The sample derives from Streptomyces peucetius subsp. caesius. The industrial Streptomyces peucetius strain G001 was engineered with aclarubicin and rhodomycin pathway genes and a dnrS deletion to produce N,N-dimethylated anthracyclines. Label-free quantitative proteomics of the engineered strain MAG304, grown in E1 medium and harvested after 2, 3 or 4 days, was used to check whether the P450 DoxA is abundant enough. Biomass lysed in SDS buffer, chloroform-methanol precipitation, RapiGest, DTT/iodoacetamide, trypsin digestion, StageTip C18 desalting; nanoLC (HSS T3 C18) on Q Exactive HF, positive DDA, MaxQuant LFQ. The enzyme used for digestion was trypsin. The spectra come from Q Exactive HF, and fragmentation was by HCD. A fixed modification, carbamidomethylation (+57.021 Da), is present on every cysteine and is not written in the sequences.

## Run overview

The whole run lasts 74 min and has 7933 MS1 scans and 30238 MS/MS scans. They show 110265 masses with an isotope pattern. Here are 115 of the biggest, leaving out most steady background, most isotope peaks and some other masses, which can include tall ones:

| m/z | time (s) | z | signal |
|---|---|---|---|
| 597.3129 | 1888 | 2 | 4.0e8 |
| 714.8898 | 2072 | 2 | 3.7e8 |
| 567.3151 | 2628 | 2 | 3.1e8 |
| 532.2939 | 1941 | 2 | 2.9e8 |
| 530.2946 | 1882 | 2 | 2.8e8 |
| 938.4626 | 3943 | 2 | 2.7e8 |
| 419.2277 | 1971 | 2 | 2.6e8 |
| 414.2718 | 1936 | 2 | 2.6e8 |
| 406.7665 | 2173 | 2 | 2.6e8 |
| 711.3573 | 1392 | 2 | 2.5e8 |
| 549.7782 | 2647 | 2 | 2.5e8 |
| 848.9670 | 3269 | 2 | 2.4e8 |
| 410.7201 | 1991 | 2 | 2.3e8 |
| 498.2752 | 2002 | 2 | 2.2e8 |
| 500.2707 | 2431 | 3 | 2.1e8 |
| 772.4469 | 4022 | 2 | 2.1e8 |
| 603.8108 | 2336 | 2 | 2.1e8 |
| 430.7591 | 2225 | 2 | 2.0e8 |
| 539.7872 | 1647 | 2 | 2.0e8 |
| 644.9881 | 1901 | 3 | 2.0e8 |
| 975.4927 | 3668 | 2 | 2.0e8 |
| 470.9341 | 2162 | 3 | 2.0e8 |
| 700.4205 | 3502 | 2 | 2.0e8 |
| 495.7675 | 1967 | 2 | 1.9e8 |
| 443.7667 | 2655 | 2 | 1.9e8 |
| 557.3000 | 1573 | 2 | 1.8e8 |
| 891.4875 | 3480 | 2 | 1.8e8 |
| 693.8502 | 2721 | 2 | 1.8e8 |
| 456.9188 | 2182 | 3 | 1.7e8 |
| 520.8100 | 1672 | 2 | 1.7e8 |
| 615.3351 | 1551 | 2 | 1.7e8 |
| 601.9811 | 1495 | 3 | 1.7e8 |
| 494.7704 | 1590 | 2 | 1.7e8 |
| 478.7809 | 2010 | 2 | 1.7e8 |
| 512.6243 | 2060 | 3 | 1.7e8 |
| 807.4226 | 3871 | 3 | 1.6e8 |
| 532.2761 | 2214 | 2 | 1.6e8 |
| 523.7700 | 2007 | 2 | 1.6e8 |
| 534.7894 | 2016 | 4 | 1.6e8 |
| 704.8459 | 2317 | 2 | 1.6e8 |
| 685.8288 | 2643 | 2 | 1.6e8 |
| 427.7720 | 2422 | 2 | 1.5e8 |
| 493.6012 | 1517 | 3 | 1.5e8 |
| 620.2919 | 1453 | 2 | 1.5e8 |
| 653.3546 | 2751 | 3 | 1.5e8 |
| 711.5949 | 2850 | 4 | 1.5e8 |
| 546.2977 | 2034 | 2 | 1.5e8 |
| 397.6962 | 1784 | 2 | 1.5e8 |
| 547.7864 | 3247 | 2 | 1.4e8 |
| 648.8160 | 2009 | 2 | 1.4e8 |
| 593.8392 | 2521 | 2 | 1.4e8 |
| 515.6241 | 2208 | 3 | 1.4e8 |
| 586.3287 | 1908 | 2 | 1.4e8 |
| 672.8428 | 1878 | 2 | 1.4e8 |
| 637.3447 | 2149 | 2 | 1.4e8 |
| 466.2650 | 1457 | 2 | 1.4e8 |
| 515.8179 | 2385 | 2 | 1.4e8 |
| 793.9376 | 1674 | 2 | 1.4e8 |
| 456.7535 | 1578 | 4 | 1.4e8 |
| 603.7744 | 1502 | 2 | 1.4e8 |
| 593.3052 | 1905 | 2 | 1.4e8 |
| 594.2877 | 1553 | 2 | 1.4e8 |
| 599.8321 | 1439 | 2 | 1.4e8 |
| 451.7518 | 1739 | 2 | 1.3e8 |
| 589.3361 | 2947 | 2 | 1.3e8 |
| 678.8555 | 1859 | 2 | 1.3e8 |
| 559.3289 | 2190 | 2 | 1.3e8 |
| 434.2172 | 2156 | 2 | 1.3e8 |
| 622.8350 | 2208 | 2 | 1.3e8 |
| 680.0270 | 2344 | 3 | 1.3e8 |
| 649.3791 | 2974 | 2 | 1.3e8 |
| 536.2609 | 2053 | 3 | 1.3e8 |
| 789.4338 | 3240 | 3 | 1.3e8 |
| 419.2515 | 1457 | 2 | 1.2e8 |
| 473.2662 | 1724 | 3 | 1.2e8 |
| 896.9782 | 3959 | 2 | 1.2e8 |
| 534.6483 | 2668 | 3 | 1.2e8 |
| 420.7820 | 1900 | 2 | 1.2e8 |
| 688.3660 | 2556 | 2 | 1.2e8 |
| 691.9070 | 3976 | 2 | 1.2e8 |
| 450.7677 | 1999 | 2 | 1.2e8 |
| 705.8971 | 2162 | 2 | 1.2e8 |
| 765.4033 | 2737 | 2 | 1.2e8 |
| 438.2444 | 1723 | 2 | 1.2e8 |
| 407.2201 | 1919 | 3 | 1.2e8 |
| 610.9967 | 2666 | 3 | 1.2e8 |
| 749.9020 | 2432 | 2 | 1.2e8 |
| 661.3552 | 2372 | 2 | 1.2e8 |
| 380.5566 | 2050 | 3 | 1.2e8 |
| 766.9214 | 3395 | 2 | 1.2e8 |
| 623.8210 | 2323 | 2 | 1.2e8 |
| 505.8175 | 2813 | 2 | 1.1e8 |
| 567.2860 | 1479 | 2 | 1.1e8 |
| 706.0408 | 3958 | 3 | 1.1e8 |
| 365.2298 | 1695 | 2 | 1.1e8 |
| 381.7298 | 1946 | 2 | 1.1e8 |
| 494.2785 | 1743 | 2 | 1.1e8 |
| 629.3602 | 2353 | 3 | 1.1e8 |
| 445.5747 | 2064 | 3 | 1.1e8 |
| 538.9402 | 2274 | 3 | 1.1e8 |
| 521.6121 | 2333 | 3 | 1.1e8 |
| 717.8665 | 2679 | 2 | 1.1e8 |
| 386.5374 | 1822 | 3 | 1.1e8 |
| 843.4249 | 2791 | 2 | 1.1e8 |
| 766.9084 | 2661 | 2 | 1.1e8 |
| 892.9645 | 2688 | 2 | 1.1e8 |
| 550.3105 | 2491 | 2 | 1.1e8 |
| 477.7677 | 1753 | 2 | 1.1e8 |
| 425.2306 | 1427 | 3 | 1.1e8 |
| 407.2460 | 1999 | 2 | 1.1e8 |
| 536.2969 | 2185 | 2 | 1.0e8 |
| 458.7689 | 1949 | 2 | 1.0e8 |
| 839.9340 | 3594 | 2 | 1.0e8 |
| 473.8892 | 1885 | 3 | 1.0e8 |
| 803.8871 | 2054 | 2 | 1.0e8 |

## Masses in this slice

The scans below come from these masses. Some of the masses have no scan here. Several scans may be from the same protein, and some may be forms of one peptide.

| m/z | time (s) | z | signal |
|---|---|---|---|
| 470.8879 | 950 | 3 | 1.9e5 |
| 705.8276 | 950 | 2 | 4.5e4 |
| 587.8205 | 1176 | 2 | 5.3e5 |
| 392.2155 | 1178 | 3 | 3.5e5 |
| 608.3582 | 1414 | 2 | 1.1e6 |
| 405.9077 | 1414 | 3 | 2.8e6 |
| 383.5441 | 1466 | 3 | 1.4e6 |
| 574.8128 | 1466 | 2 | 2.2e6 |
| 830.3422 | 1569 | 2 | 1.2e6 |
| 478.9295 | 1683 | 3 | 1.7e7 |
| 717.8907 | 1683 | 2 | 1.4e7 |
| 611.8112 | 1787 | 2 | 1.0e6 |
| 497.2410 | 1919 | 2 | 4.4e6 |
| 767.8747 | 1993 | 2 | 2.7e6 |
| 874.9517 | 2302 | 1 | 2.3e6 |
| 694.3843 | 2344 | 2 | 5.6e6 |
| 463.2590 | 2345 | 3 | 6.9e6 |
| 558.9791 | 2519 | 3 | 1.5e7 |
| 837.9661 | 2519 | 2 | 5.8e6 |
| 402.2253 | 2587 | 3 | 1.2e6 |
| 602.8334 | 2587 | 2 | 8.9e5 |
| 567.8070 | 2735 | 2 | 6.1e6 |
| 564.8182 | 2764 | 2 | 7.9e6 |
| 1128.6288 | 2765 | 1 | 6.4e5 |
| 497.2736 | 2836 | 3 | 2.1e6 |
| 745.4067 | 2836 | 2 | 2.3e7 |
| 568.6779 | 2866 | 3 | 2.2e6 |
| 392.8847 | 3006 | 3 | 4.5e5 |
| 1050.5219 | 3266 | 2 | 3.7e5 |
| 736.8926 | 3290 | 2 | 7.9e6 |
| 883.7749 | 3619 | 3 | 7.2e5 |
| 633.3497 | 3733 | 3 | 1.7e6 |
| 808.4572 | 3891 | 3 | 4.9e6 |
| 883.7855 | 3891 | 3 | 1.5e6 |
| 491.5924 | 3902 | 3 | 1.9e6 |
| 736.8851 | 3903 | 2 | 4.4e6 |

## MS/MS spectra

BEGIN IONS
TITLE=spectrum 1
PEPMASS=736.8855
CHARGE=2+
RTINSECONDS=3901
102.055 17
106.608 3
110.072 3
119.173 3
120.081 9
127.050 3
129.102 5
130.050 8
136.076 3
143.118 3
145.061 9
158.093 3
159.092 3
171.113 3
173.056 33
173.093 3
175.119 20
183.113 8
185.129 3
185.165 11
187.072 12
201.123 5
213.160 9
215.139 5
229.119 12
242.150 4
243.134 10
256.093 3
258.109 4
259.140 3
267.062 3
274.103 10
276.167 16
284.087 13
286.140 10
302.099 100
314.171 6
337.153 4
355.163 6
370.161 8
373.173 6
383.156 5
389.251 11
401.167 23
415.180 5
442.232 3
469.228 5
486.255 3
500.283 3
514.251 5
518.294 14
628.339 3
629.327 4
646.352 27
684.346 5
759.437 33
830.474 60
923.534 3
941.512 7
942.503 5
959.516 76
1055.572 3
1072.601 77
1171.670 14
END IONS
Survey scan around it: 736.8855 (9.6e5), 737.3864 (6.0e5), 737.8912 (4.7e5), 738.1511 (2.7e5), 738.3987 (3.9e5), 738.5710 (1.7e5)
Possible identities:
  DGEVLEALQELTR: 99%
Protein: Single-stranded DNA-binding protein (OGH68_18615, A0ABY6I8G3)
Interpreted peaks:
y1: 175.119
y2: 276.167
y3: 389.251
y4: 518.294
y5: 646.352
y6: 759.437
y7: 830.474
y8: 959.516
y9: 1072.601
y10: 1171.670
b2: 173.056
b3: 302.099
b4: 401.167
b5: 514.251
y1-NH3: 158.093
y2-NH3: 259.140
y4-H2O: 500.283
y5-H2O: 628.339
y5-NH3: 629.327
y8-H2O: 941.512
y9-NH3: 1055.572
b3-H2O: 284.087
b4-H2O: 383.156
a2: 145.061
a3: 274.103
a4: 373.173
a5: 486.255
AL internal: 185.129
VL-CO internal: 185.165
GE internal: 187.072
EV-CO internal: 201.123
VL internal: 213.160
LT internal: 215.139
EV internal: 229.119
LQ internal: 242.150
LE internal: 243.134
QE internal: 258.109
GEV internal: 286.140
LEA internal: 314.171
EALQ internal: 442.232
immonium E: 102.055

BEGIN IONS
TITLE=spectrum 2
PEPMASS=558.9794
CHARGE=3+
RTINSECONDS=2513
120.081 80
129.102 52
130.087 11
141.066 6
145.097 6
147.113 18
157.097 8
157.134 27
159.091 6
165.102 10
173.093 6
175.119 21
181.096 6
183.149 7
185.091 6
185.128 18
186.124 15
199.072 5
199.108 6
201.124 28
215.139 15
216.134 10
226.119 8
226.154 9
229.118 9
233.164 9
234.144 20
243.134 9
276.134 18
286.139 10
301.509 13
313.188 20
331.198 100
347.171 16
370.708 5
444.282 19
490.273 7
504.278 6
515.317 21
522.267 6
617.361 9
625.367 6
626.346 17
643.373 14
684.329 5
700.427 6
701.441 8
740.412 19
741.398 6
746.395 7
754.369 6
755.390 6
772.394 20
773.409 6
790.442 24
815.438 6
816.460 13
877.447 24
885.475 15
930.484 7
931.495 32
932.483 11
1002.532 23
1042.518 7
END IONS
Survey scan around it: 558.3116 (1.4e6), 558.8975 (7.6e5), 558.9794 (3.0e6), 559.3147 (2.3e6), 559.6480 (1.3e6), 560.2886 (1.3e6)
Possible identities:
  GKQSQTAALFQALPSK: 99%
Protein: Large ribosomal subunit protein uL10 (rplJ, A0ABY6I9W9)
Interpreted peaks:
y1: 147.113
y2: 234.144
y3: 331.198
y4: 444.282
y5: 515.317
y6: 643.373
y7: 790.442
b2: 186.124
b8: 772.394
b9: 885.475
y1-H2O: 129.102
y1-NH3: 130.087
y2-H2O: 216.134
y3-H2O: 313.188
y3-H2O^2+: 157.097
y6-H2O: 625.367
y6-NH3: 626.346
y7-NH3: 773.409
b7-NH3: 684.329
TA-CO internal: 145.097
AL-CO internal: 157.134
TA internal: 173.093
PS internal: 185.091
AL internal: 185.128
FQ internal: 276.134
FQA internal: 347.171
immonium F: 120.081

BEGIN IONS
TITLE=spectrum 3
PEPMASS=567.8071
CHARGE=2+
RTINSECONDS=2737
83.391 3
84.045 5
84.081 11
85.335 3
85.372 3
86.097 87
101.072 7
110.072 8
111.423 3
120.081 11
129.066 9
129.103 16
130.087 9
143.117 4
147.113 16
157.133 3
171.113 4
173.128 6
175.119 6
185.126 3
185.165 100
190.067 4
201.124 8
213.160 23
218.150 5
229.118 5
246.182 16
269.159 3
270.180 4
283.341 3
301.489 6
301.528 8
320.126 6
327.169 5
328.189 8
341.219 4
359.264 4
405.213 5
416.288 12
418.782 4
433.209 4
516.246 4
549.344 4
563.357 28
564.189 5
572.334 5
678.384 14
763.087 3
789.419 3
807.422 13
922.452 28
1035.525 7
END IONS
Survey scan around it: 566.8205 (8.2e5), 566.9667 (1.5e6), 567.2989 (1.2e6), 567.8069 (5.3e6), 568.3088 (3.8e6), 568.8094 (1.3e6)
Possible identities: no peptide assigned

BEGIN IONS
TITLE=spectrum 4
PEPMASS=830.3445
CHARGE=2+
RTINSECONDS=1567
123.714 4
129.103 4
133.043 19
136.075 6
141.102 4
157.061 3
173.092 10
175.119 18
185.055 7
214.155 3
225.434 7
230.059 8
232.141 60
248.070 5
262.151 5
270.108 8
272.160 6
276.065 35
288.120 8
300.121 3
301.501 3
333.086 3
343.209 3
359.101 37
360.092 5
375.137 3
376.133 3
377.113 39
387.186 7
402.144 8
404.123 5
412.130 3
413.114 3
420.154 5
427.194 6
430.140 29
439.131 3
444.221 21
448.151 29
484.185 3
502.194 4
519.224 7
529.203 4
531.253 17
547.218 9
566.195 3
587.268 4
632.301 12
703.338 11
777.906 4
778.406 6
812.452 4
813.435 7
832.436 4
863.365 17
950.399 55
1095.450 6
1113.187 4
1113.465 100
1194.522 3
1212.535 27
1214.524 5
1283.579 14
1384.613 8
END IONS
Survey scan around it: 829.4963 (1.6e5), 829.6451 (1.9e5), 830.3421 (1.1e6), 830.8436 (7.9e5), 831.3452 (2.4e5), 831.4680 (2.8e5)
Possible identities:
  CDTAVYSCATSPDGR: 99%
Protein: WGR domain-containing protein (OGH68_25390, A0ABY6IBW6)
Interpreted peaks:
y1: 175.119
y2: 232.141
y4: 444.221
y5: 531.253
y6: 632.301
y7: 703.338
y8: 863.365
y9: 950.399
y10: 1113.465
y11: 1212.535
y12: 1283.579
y13: 1384.613
b2: 276.065
b3: 377.113
b4: 448.151
b5: 547.218
y4-NH3: 427.194
y10-H2O: 1095.450
y11-H2O: 1194.522
b3-H2O: 359.101
b4-H2O: 430.140
b5-H2O: 529.203
a1: 133.043
a2: 248.070
a4: 420.154
a5: 519.224
TA internal: 173.092
PDG internal: 270.108
TAV internal: 272.160
DTA internal: 288.120
SPD internal: 300.121
DTAV internal: 387.186
immonium Y: 136.075

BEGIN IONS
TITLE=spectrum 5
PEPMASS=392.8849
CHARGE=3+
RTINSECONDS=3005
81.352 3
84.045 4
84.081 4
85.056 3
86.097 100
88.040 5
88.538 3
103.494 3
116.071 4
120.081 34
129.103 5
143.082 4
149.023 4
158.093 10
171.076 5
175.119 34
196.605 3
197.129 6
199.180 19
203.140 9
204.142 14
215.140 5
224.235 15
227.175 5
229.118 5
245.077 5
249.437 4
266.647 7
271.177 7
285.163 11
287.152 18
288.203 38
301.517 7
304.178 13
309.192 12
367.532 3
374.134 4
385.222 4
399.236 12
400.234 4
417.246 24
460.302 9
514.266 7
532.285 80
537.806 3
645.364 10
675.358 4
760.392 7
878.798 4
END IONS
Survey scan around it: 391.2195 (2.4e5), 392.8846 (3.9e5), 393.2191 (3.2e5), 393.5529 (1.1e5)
Possible identities:
  FRLDLDELR: 99%
Protein: Pyridoxal phosphate-dependent aminotransferase (OGH68_19585, A0ABY6ICJ0)
Interpreted peaks:
y1: 175.119
y2: 288.203
y3: 417.246
b2: 304.178
b4: 532.285
b4^2+: 266.647
b5: 645.364
b6: 760.392
y1-NH3: 158.093
y2-NH3: 271.177
y3-H2O: 399.236
y4-H2O: 514.266
b2-NH3: 287.152
b3-NH3: 400.234
LD internal: 229.118
DE internal: 245.077
RLD internal: 385.222
immonium E-H2O: 84.045
immonium L/I: 86.097
immonium D: 88.040
immonium F: 120.081

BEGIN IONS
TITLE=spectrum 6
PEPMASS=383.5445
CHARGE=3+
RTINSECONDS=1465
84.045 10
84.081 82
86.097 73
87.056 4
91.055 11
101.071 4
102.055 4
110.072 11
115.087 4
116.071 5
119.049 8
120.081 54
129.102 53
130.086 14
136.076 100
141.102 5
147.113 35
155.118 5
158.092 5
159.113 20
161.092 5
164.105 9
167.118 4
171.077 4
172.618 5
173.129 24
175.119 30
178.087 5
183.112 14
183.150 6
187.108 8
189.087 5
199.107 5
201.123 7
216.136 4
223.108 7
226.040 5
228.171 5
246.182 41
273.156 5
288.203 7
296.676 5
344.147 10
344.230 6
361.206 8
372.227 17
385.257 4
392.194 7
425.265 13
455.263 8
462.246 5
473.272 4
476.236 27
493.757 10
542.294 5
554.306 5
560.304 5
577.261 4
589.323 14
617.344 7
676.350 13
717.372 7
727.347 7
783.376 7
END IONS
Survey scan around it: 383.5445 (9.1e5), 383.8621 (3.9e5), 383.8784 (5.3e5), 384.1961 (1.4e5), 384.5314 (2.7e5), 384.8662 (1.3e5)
Possible identities:
  KSGVTSLDDVK: 99%
Interpreted peaks:
y1: 147.113
y2: 246.182
y3: 361.206
y4: 476.236
y5: 589.323
y6: 676.350
b2: 216.136
b3: 273.156
b4: 372.227
b5: 473.272
b6: 560.304
y1-H2O: 129.102
y1-NH3: 130.086
y2-H2O: 228.171
b2-NH3: 199.107
b5-H2O: 455.263
b6-H2O: 542.294
a4: 344.230
LDD internal: 344.147
immonium K-NH3: 84.081
immonium L/I: 86.097

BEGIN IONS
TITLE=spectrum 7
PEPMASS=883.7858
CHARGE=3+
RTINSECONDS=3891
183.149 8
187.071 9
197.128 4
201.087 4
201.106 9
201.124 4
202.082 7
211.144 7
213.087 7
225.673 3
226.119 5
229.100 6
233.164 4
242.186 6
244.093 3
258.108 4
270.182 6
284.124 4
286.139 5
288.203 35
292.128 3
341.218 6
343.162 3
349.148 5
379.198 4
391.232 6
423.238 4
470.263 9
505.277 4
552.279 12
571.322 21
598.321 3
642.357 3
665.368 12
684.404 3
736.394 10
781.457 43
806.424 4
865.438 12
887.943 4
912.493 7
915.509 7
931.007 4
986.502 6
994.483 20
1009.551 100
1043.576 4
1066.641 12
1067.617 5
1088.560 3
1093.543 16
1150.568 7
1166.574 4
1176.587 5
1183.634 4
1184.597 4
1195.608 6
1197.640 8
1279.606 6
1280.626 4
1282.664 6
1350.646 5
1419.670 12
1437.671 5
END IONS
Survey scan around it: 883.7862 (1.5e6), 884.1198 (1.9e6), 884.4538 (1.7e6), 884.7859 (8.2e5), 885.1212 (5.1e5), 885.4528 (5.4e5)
Possible identities:
  TAIHEIAEEVGEASW[Oxidation]PMPLPADLR at M+1: 90%
Interpreted peaks:
y2: 288.203
y5: 571.322
y6: 684.404
y7: 781.457
y7^2+: 391.232
y8: 912.493
y9: 1009.551
y9^2+: 505.277
b4: 423.238
b5: 552.279
b6: 665.368
b7: 736.394
b8: 865.438
b9: 994.483
b10: 1093.543
b11: 1150.568
b12: 1279.606
b13: 1350.646
b14: 1437.671
y11-H2O: 1280.626
b14-H2O: 1419.670
PL-CO internal: 183.149
GE internal: 187.071
AE internal: 201.087
PM-CO internal: 201.106
PL internal: 211.144
PM internal: 229.100
GEA internal: 258.108
PAD internal: 284.124
EVG internal: 286.139

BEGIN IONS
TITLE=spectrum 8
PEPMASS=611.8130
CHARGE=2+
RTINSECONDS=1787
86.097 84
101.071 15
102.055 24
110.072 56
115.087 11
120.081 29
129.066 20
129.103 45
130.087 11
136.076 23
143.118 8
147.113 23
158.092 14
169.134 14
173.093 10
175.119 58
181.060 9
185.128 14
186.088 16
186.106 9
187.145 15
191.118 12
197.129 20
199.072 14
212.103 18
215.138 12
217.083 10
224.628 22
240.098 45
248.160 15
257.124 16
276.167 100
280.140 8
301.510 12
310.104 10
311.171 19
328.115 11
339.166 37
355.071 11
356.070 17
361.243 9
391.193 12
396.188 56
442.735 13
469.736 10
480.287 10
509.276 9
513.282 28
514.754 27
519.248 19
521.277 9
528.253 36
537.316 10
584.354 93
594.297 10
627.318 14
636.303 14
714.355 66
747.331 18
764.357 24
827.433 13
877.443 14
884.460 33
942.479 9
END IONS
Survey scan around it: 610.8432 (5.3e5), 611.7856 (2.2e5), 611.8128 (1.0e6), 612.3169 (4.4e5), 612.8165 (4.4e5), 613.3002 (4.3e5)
Possible identities:
  [Gln->pyro-Glu]-QQVGLSVHDTR: 99%
Interpreted peaks:
y1: 175.119
y2: 276.167
y3: 391.193
y4: 528.253
y5: 627.318
y6: 714.355
y7: 827.433
y8: 884.460
y8^2+: 442.735
b2: 240.098
b3: 339.166
b4: 396.188
b5: 509.276
y1-NH3: 158.092
a2: 212.103
a3: 311.171
immonium L/I: 86.097
immonium Q: 101.071
immonium H: 110.072
Another precursor seems to contribute: ESEIQDCLTK, charge 2, m/z 611.79; its peaks: y1 147.113, b2 217.083, y2 248.160, y3 361.243, y4 521.277, y5 636.303, y6 764.357, y7 877.443

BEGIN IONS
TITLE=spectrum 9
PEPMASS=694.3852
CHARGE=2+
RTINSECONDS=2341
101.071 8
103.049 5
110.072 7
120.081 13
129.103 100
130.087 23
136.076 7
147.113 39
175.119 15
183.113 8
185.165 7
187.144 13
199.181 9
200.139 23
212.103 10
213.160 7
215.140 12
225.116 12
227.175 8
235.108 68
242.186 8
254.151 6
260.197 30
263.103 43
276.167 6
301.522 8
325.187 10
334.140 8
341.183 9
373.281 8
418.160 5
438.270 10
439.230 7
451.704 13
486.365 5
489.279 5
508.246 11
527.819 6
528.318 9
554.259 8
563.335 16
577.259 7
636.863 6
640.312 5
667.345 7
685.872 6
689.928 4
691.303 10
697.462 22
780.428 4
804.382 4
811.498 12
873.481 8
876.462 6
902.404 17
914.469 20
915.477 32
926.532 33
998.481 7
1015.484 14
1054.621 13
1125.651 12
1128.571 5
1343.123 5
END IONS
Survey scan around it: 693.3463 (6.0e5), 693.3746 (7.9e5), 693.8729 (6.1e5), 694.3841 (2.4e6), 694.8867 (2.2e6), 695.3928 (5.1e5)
Possible identities:
  DFAKDNPNLIIK: 99%
Protein: Large ribosomal subunit protein uL10 (rplJ, A0ABY6I9W9)
Interpreted peaks:
y1: 147.113
y2: 260.197
y3: 373.281
y4: 486.365
y6: 697.462
y7: 811.498
y8: 926.532
y9: 1054.621
y9^2+: 527.819
y10^2+: 563.335
y11^2+: 636.863
b2: 263.103
b3: 334.140
b5: 577.259
b6: 691.303
b8: 902.404
b8^2+: 451.704
b9: 1015.484
b9^2+: 508.246
b10: 1128.571
y1-H2O: 129.103
y1-NH3: 130.087
y2-H2O: 242.186
a2: 235.108
precursor-NH3^2+: 685.872
LI-CO internal: 199.181
AK internal: 200.139
NP internal: 212.103
LI internal: 227.175
PNL internal: 325.187
PNLI internal: 438.270
NPNL internal: 439.230
immonium F: 120.081

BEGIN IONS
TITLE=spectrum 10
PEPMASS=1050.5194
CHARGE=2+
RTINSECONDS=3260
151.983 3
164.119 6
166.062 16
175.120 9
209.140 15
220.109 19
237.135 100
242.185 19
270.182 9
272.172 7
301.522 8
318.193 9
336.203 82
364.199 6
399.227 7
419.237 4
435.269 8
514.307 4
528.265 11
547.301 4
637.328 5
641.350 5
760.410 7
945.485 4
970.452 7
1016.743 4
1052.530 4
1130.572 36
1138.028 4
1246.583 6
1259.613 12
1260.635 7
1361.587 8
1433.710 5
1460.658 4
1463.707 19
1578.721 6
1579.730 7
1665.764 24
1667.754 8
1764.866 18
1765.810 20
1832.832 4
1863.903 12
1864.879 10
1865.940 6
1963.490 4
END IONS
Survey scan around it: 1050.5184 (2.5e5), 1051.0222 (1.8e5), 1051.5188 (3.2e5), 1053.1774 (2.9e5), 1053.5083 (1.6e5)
Possible identities:
  VHVVSDGFEPSWNVQFPR: 99%
Protein: WGR domain-containing protein (OGH68_25390, A0ABY6IBW6)
Interpreted peaks:
y1: 175.120
y2: 272.172
y3: 419.237
y4: 547.301
y6: 760.410
y9: 1130.572
y10: 1259.613
y12: 1463.707
y13: 1578.721
y14: 1665.764
y16: 1863.903
b2: 237.135
b3: 336.203
b4: 435.269
b6: 637.328
b9: 970.452
b3-H2O: 318.193
a2: 209.140
y13 isotope: 1579.730

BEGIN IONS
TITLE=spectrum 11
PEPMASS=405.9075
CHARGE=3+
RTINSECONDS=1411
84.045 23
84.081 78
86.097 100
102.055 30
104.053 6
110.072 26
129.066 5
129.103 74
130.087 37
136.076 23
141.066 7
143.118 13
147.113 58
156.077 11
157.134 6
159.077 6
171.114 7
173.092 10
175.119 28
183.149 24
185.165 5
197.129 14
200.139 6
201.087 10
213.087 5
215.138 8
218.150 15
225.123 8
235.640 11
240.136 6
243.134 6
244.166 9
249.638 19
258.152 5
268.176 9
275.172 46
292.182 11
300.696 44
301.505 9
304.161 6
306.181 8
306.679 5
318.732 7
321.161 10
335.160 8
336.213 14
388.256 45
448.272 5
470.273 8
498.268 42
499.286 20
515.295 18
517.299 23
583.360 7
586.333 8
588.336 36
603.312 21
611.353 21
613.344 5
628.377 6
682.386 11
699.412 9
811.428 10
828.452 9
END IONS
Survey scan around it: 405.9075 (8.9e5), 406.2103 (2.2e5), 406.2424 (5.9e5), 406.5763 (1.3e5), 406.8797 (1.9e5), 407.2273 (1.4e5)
Possible identities:
  KRTELAELGAK: 99%
Protein: Single-stranded DNA-binding protein (OGH68_18615, A0ABY6I8G3)
Interpreted peaks:
y1: 147.113
y2: 218.150
y3: 275.172
y4: 388.256
y5: 517.299
y6: 588.336
b4: 515.295
b4^2+: 258.152
b5: 628.377
b6: 699.412
b7: 828.452
y1-H2O: 129.103
y1-NH3: 130.087
y2-H2O: 200.139
y5-H2O: 499.286
b2-NH3: 268.176
b4-NH3: 498.268
b4-NH3^2+: 249.638
b5-NH3: 611.353
b5-NH3^2+: 306.181
b6-NH3: 682.386
b7-NH3: 811.428
GA internal: 129.066
LG-CO internal: 143.118
LG internal: 171.114
AE-CO internal: 173.092
AE internal: 201.087
EL-CO internal: 215.138
EL-H2O internal: 225.123
EL internal: 243.134
immonium E-H2O: 84.045
immonium K-NH3: 84.081
immonium L/I: 86.097
immonium E: 102.055

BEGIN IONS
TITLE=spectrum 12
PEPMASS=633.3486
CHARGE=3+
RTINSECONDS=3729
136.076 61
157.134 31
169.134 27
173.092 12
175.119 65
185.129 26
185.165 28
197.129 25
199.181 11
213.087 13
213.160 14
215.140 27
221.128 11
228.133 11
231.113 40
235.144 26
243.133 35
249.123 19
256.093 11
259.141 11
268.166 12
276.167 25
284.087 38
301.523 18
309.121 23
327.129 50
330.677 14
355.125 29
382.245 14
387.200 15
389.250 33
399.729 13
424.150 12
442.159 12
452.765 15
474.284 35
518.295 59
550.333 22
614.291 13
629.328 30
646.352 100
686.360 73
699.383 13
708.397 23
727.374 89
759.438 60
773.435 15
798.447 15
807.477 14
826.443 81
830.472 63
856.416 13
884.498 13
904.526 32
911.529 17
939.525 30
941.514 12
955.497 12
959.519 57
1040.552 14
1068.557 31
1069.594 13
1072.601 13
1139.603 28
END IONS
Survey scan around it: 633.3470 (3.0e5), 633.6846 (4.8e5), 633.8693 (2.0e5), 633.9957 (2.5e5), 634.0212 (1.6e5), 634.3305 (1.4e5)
Relative to scan 1, the neutral mass is about 425.27 Da heavier. Shared peaks include that scan's y2, y3, y4, y5, y6, y7, y8 and y9. Moved by the same mass: scan 1's b3 to 727.374 (b7 here), b4 to 826.443 (b8 here), b5 to 939.525 (b9 here).
Possible identities:
  LVGRDGEVLEALQELTR: 99%
Protein: Single-stranded DNA-binding protein (OGH68_18615, A0ABY6I8G3)
Interpreted peaks:
y1: 175.119
y2: 276.167
y3: 389.250
y4: 518.295
y5: 646.352
y6: 759.438
y7: 830.472
y8: 959.519
y9: 1072.601
b2: 213.160
b7: 727.374
b8: 826.443
b9: 939.525
b11: 1139.603
y2-NH3: 259.141
y5-NH3: 629.328
y8-H2O: 941.514
a2: 185.165
a7: 699.383
a8: 798.447
a9: 911.529
AL-CO internal: 157.134
AL internal: 185.129
LT-H2O internal: 197.129
LT internal: 215.140
LE internal: 243.133

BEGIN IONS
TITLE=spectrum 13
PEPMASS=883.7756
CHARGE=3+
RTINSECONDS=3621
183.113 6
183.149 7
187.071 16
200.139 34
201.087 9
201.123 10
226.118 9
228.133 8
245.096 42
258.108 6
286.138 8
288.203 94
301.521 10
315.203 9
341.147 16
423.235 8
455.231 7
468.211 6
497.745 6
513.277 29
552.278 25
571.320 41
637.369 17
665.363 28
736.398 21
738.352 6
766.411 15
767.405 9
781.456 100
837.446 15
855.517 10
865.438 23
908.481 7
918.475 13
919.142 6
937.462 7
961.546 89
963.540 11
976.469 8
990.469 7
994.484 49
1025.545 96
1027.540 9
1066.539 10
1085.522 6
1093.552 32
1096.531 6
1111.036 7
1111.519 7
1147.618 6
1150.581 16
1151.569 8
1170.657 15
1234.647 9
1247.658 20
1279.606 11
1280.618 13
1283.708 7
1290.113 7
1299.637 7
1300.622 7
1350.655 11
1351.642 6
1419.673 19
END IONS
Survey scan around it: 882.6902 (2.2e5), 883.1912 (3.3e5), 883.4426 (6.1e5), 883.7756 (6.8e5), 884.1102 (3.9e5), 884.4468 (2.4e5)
Possible identities:
  TAIHEIAEEVGEASWPM[Oxidation]PLPADLR at M+1: 99%
Interpreted peaks:
y2: 288.203
y5: 571.320
y7: 781.456
y9: 1025.545
y9^2+: 513.277
b4: 423.235
b5: 552.278
b6: 665.363
b7: 736.398
b8: 865.438
b9: 994.484
b9^2+: 497.745
b10: 1093.552
b11: 1150.581
b12: 1279.606
b13: 1350.655
y9-CH4SO: 961.546
y10-CH4SO: 1147.618
b9-H2O: 976.469
b14-H2O: 1419.673
a6: 637.369
a8: 837.446
GE internal: 187.071
AE internal: 201.087
PM[Oxidation] internal: 245.096
GEA internal: 258.108
EVG internal: 286.138
PM[Oxidation]PL internal: 455.231
b12 isotope: 1280.618

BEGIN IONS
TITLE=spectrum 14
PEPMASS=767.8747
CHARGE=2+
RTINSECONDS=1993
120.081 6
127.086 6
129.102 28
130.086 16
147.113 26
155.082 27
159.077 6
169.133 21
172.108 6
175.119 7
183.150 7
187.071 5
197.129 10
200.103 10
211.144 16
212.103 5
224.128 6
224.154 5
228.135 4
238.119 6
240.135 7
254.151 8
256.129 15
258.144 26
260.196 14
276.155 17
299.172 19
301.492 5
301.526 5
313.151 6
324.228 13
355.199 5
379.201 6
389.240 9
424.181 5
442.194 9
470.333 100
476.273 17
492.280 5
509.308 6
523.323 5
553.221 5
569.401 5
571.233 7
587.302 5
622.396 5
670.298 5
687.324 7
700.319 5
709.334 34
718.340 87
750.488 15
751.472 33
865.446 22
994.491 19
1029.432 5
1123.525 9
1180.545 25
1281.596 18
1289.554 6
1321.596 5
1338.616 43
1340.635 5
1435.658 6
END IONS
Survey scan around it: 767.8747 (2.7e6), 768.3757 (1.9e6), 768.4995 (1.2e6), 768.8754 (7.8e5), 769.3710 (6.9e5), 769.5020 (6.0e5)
Possible identities:
  VPGTGEEFNQSLEK: 99%
Interpreted peaks:
y1: 147.113
y2: 276.155
y3: 389.240
y4: 476.273
y7: 865.446
y8: 994.491
y9: 1123.525
y10: 1180.545
y11: 1281.596
y12: 1338.616
y13: 1435.658
y13^2+: 718.340
b2: 197.129
b3: 254.151
b4: 355.199
b7: 670.298
y1-H2O: 129.102
y1-NH3: 130.086
y2-H2O: 258.144
y5-NH3: 587.302
y12-NH3: 1321.596
y13-H2O^2+: 709.334
a2: 169.133
PG-CO internal: 127.086
PG internal: 155.082
GT internal: 159.077
GE internal: 187.071
PGT-H2O internal: 238.119
PGT internal: 256.129
PGTG internal: 313.151
PGTGE internal: 442.194
PGTGEE internal: 571.233
immonium F: 120.081

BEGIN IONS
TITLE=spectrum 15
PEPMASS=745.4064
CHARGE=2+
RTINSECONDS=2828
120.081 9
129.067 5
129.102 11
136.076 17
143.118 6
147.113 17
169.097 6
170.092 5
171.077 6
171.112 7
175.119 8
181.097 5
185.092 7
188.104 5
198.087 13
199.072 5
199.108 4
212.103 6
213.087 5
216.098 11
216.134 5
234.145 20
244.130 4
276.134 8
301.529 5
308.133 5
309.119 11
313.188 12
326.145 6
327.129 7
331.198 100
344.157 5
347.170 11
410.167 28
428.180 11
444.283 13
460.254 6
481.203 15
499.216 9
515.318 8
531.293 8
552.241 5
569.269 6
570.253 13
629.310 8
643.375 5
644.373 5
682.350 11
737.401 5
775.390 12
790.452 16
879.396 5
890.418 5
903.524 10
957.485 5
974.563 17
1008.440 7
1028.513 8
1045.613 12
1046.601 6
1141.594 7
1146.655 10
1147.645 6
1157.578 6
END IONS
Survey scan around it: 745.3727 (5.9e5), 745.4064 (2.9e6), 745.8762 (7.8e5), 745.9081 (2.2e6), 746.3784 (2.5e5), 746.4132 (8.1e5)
Against scan 2, the neutral mass is about 185.12 Da lighter. Shared peaks include scan 2's y1, y2, y3, y4, y5, y6 and y7.
Possible identities:
  QSQTAALFQALPSK: 99%
Protein: Large ribosomal subunit protein uL10 (rplJ, A0ABY6I9W9)
Interpreted peaks:
y1: 147.113
y2: 234.145
y3: 331.198
y4: 444.283
y5: 515.318
y6: 643.375
y7: 790.452
y8: 903.524
y9: 974.563
y10: 1045.613
y11: 1146.655
b2: 216.098
b3: 344.157
y1-H2O: 129.102
y2-H2O: 216.134
y3-H2O: 313.188
b2-H2O: 198.087
b2-NH3: 199.072
b3-H2O: 326.145
b3-NH3: 327.129
b4-NH3: 428.180
b5-NH3: 499.216
b6-H2O: 569.269
b6-NH3: 570.253
b7-H2O: 682.350
b9-H2O: 957.485
b10-H2O: 1028.513
b11-H2O: 1141.594
a2: 188.104
PS internal: 185.092
TAA internal: 244.130
FQ internal: 276.134
FQA internal: 347.170
ALFQ internal: 460.254
immonium F: 120.081

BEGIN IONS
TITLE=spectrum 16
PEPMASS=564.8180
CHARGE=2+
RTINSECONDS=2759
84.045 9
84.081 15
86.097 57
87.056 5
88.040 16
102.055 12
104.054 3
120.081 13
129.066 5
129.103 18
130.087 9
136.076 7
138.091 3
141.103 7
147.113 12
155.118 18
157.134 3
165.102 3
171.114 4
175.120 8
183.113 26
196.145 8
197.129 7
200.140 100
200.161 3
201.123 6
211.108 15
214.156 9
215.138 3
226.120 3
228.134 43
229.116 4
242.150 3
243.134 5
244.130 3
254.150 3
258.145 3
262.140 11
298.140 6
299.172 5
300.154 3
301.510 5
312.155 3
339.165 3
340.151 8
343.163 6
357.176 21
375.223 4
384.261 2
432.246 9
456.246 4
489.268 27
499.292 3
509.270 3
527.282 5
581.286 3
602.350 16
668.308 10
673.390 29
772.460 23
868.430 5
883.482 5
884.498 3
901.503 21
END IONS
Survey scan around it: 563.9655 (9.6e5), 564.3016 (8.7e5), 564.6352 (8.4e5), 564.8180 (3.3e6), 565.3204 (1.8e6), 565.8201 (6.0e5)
Possible identities:
  NLEVALGGLDK: 99%
Interpreted peaks:
y1: 147.113
y2: 262.140
y3: 375.223
y4: 432.246
y5: 489.268
y6: 602.350
y7: 673.390
y8: 772.460
y9: 901.503
b2: 228.134
b3: 357.176
b4: 456.246
b5: 527.282
y1-H2O: 129.103
y1-NH3: 130.087
y2-H2O: 244.130
y9-H2O: 883.482
b2-NH3: 211.108
b3-H2O: 339.165
b3-NH3: 340.151
b5-H2O: 509.270
a1: 87.056
a2: 200.140
VA internal: 171.114
EV-CO internal: 201.123
LE-CO internal: 215.138
EV internal: 229.116
ALG internal: 242.150
LE internal: 243.134
ALGG internal: 299.172
EVA internal: 300.154
GGLD internal: 343.163
immonium E-H2O: 84.045
immonium K-NH3: 84.081
immonium L/I: 86.097
immonium D: 88.040
immonium E: 102.055

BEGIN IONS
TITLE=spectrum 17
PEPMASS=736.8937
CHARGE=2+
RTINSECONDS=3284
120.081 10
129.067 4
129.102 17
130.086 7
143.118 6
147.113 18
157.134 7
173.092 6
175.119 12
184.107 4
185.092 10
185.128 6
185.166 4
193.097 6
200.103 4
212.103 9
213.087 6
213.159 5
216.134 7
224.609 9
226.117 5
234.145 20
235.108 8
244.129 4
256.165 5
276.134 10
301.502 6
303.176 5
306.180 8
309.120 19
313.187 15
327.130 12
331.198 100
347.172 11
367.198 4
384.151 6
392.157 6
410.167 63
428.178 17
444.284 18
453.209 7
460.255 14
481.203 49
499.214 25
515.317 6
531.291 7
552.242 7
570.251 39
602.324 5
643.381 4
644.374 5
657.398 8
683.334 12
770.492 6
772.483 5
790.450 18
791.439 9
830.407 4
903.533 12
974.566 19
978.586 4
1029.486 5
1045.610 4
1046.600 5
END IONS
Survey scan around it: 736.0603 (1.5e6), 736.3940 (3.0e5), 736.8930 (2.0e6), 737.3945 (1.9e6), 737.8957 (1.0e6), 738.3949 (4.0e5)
Compared with scan 15, this peptide measures about 17.03 Da lighter. The peaks in common include that scan's y3, y4, y5, y6, y7, y8, y9 and y10. Shifted by that mass: scan 15's b3 to 327.130.
Possible identities:
  [Gln->pyro-Glu]-QSQTAALFQALPSK: 99%
Protein: Large ribosomal subunit protein uL10 (rplJ, A0ABY6I9W9)
Interpreted peaks:
y1: 147.113
y2: 234.145
y3: 331.198
y4: 444.284
y5: 515.317
y6: 643.381
y7: 790.450
y8: 903.533
y9: 974.566
y10: 1045.610
b3: 327.130
b4: 428.178
b5: 499.214
b6: 570.251
b7: 683.334
b8: 830.407
b10: 1029.486
y1-H2O: 129.102
y1-NH3: 130.086
y2-H2O: 216.134
y3-H2O: 313.187
b3-H2O: 309.120
b4-H2O: 410.167
b5-H2O: 481.203
b6-H2O: 552.242
AL-CO internal: 157.134
TA internal: 173.092
PS internal: 185.092
AL internal: 185.128
QA internal: 200.103
TAA-H2O internal: 226.117
TAA internal: 244.129
AAL internal: 256.165
FQ internal: 276.134
FQA internal: 347.172
ALFQ internal: 460.255
immonium F: 120.081

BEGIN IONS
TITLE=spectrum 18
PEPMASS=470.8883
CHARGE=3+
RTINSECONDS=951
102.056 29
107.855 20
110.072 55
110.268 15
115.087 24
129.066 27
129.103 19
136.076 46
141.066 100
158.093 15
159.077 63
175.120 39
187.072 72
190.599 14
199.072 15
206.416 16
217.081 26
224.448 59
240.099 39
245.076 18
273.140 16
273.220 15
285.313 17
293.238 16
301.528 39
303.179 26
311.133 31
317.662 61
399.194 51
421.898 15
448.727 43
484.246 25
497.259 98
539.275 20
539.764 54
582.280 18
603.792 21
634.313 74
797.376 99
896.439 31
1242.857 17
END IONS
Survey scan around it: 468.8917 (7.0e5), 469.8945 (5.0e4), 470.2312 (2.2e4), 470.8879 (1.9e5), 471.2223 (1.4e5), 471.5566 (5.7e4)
Possible identities:
  ADEQAVYHGHQR: 99%
Protein: WGR domain-containing protein (OGH68_25390, A0ABY6IBW6)
Interpreted peaks:
y1: 175.120
y2: 303.179
y4: 497.259
y5: 634.313
y5^2+: 317.662
y6: 797.376
y6^2+: 399.194
y7: 896.439
y7^2+: 448.727
y8^2+: 484.246
b2: 187.072
y1-NH3: 158.093
y9-NH3^2+: 539.764
y10-H2O^2+: 603.792
a2: 159.077
DE-CO internal: 217.081
DE internal: 245.076
immonium E: 102.056
immonium H: 110.072
immonium Y: 136.076

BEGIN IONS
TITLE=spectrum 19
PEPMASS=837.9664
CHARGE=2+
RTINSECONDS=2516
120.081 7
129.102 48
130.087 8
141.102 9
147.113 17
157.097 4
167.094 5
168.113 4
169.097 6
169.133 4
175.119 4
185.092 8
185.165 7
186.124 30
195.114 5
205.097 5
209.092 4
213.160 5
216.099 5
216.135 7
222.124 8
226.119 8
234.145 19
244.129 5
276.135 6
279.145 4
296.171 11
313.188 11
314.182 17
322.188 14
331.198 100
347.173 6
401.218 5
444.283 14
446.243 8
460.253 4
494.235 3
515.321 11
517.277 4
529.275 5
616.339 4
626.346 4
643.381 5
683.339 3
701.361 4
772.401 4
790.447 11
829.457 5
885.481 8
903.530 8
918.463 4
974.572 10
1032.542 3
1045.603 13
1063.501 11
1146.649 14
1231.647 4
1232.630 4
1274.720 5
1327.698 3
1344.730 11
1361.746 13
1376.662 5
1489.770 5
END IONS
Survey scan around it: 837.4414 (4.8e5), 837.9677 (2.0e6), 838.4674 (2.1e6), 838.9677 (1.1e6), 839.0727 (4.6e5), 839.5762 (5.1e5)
Same neutral mass as scan 2, in a different charge state and at about the same time. The peaks in common include that scan's b9, y1, y2, y3, y4, y5, y6 and y7.
Possible identities:
  GKQSQTAALFQALPSK: 99%
Protein: Large ribosomal subunit protein uL10 (rplJ, A0ABY6I9W9)
Interpreted peaks:
y1: 147.113
y2: 234.145
y3: 331.198
y4: 444.283
y5: 515.321
y6: 643.381
y7: 790.447
y8: 903.530
y9: 974.572
y10: 1045.603
y11: 1146.649
y12: 1274.720
y13: 1361.746
b2: 186.124
b3: 314.182
b4: 401.218
b5: 529.275
b7: 701.361
b8: 772.401
b9: 885.481
b10: 1032.542
b12: 1231.647
b13: 1344.730
y1-H2O: 129.102
y1-NH3: 130.087
y2-H2O: 216.135
y3-H2O: 313.188
y6-NH3: 626.346
b2-H2O: 168.113
b2-NH3: 169.097
b3-H2O: 296.171
b13-NH3: 1327.698
precursor-NH3^2+: 829.457
PS-CO internal: 157.097
PS internal: 185.092
QS internal: 216.099
TAA-H2O internal: 226.119
TAA internal: 244.129
FQ internal: 276.135
FQA internal: 347.173
ALFQ internal: 460.253
immonium F: 120.081

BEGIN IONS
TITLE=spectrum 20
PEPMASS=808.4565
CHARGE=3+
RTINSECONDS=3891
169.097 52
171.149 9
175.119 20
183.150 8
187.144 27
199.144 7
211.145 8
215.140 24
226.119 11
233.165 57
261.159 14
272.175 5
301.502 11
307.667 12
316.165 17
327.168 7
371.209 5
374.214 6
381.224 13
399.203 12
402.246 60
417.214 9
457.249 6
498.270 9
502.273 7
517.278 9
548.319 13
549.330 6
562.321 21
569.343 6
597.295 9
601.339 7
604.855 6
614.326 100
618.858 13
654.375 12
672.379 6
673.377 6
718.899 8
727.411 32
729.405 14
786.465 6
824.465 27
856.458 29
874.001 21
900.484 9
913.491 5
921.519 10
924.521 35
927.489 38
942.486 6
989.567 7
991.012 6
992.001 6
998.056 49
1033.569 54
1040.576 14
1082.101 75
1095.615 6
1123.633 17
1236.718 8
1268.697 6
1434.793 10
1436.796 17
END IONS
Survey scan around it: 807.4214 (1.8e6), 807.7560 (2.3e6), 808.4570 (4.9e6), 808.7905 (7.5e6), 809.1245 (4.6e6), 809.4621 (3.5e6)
Possible identities: unknown

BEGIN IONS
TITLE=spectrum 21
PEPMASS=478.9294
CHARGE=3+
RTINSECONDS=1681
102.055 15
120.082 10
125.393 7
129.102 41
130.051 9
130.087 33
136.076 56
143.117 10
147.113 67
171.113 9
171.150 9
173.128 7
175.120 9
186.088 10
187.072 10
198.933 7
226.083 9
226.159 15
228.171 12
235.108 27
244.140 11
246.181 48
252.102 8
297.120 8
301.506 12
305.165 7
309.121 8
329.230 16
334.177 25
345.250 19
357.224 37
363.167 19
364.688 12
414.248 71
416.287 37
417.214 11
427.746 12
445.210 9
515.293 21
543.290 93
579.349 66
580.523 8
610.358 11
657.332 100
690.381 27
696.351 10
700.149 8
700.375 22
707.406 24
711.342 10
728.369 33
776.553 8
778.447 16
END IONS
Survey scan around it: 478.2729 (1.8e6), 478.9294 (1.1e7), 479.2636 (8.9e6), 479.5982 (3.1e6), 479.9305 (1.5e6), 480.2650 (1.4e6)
Possible identities:
  RSLGENAQYAVVK: 99%
Protein: Large ribosomal subunit protein uL10 (rplJ, A0ABY6I9W9)
Interpreted peaks:
y1: 147.113
y2: 246.181
y3: 345.250
y3^2+: 173.128
y4: 416.287
y5: 579.349
y6: 707.406
y7: 778.447
b2: 244.140
b3: 357.224
b4: 414.248
b5: 543.290
b6: 657.332
b7: 728.369
b7^2+: 364.688
y1-H2O: 129.102
y1-NH3: 130.087
y2-H2O: 228.171
y6-NH3: 690.381
b7-NH3: 711.342
a3: 329.230
a5: 515.293
a7: 700.375
LG-CO internal: 143.117
LG internal: 171.113
NA internal: 186.088
GE internal: 187.072
YA internal: 235.108
YAV internal: 334.177
AQY internal: 363.167
immonium E: 102.055
immonium Y: 136.076

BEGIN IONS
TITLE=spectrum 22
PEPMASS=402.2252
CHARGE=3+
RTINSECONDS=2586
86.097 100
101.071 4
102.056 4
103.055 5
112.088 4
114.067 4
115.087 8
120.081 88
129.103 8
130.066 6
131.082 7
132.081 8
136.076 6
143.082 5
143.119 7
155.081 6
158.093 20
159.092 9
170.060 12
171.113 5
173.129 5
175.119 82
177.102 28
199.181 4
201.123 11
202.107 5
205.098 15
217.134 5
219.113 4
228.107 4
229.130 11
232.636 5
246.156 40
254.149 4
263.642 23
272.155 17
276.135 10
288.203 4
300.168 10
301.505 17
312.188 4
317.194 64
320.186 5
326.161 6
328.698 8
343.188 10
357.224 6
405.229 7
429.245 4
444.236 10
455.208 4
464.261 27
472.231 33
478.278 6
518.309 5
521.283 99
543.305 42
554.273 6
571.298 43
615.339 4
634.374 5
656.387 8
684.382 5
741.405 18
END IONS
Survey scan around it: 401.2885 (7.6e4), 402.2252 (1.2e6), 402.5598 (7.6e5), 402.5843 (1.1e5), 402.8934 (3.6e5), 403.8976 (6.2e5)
Possible identities:
  WREVLGFAAR: 99%
Interpreted peaks:
y1: 175.119
y2: 246.156
y3: 317.194
y4: 464.261
y4^2+: 232.636
y5: 521.283
y6: 634.374
b2: 343.188
b3: 472.231
b4: 571.298
b5: 684.382
b6: 741.405
y1-NH3: 158.093
y2-NH3: 229.130
y3-NH3: 300.168
b2-NH3: 326.161
b3-NH3: 455.208
b3-NH3^2+: 228.107
b4-NH3: 554.273
a3: 444.236
a4: 543.305
a5: 656.387
AA-CO internal: 115.087
AA internal: 143.082
LG-CO internal: 143.119
LG internal: 171.113
GF-CO internal: 177.102
GF internal: 205.098
FA internal: 219.113
GFA internal: 276.135
immonium L/I: 86.097
immonium E: 102.056
immonium R-NH3: 112.088
immonium F: 120.081
immonium W: 159.092

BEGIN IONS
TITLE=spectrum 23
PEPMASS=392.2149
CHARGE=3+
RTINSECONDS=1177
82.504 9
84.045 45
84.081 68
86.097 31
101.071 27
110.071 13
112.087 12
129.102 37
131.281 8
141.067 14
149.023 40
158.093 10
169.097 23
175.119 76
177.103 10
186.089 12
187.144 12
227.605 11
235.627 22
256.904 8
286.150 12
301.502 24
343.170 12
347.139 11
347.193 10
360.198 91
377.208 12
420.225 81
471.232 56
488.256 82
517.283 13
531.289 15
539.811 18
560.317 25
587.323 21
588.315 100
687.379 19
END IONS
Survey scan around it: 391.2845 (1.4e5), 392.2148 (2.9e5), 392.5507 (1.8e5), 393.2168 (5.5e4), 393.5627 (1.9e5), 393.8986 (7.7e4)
Possible identities:
  KGYAPAVQGQR: 90%
Protein: WGR domain-containing protein (OGH68_25390, A0ABY6IBW6)
Interpreted peaks:
y1: 175.119
y3: 360.198
y4: 488.256
y5: 587.323
b4: 420.225
b5: 517.283
b6: 588.315
b7: 687.379
y1-NH3: 158.093
y2-NH3: 286.150
y3-NH3: 343.170
y4-NH3: 471.232
b2-NH3: 169.097
a6: 560.317
QG internal: 186.089
immonium Q-NH3: 84.045
immonium K-NH3: 84.081
immonium Q: 101.071
immonium R-NH3: 112.087

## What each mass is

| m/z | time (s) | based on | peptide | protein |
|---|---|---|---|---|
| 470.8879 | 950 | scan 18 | ADEQAVYHGHQR | WGR domain-containing protein (A0ABY6IBW6) |
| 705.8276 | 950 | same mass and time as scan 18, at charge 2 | ADEQAVYHGHQR | WGR domain-containing protein (A0ABY6IBW6) |
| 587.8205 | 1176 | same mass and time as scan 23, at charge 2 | KGYAPAVQGQR | WGR domain-containing protein (A0ABY6IBW6) |
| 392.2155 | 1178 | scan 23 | KGYAPAVQGQR | WGR domain-containing protein (A0ABY6IBW6) |
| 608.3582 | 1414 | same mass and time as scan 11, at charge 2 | KRTELAELGAK | Single-stranded DNA-binding protein (A0ABY6I8G3) |
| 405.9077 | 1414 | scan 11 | KRTELAELGAK | Single-stranded DNA-binding protein (A0ABY6I8G3) |
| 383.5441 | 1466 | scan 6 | KSGVTSLDDVK | - |
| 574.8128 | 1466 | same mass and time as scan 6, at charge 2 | KSGVTSLDDVK | - |
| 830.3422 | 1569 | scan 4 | CDTAVYSCATSPDGR | WGR domain-containing protein (A0ABY6IBW6) |
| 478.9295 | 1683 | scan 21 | RSLGENAQYAVVK | rplJ |
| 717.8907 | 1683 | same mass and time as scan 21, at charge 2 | RSLGENAQYAVVK | rplJ |
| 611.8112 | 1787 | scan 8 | [Gln->pyro-Glu]-QQVGLSVHDTR | - |
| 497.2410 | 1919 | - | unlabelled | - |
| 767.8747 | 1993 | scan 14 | VPGTGEEFNQSLEK | - |
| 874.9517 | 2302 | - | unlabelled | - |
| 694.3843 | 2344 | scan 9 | DFAKDNPNLIIK | rplJ |
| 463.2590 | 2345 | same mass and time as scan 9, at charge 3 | DFAKDNPNLIIK | rplJ |
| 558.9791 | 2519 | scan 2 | GKQSQTAALFQALPSK | rplJ |
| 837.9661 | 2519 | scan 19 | GKQSQTAALFQALPSK | rplJ |
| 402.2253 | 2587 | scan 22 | WREVLGFAAR | - |
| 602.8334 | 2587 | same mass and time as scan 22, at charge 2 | WREVLGFAAR | - |
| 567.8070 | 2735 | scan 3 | unlabelled | - |
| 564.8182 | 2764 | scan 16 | NLEVALGGLDK | - |
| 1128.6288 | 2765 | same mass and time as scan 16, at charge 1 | NLEVALGGLDK | - |
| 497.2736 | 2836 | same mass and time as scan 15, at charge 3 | QSQTAALFQALPSK | rplJ |
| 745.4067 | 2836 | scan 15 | QSQTAALFQALPSK | rplJ |
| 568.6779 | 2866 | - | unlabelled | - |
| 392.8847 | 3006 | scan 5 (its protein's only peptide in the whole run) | FRLDLDELR | Pyridoxal phosphate-dependent aminotransferase (A0ABY6ICJ0) (rests on one peptide) |
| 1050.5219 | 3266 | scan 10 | VHVVSDGFEPSWNVQFPR | WGR domain-containing protein (A0ABY6IBW6) |
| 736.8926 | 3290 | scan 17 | [Gln->pyro-Glu]-QSQTAALFQALPSK | rplJ |
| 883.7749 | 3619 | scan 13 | TAIHEIAEEVGEASWPM[Oxidation]PLPADLR at M+1 | - |
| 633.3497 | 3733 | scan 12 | LVGRDGEVLEALQELTR | Single-stranded DNA-binding protein (A0ABY6I8G3) |
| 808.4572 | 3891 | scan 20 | unlabelled | - |
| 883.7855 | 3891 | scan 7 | TAIHEIAEEVGEASW[Oxidation]PMPLPADLR at M+1 | - |
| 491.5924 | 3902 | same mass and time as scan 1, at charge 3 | DGEVLEALQELTR | Single-stranded DNA-binding protein (A0ABY6I8G3) |
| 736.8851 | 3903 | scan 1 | DGEVLEALQELTR | Single-stranded DNA-binding protein (A0ABY6I8G3) |

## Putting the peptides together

- Scans 1, 11 and 12: 3 peptides of Single-stranded DNA-binding protein (OGH68_18615, A0ABY6I8G3). These scans cover residues 68-84 and 108-118 of its 170 residues.
- Scans 2, 9, 15, 17, 19 and 21: 4 peptides of Large ribosomal subunit protein uL10 (rplJ, A0ABY6I9W9). These scans cover residues 41-53, 95-106 and 142-157 of its 176 residues.
- Scans 4, 10, 18 and 23: 4 peptides of WGR domain-containing protein (OGH68_25390, A0ABY6IBW6). These scans cover residues 68-78, 232-243, 300-314 and 430-447 of its 479 residues.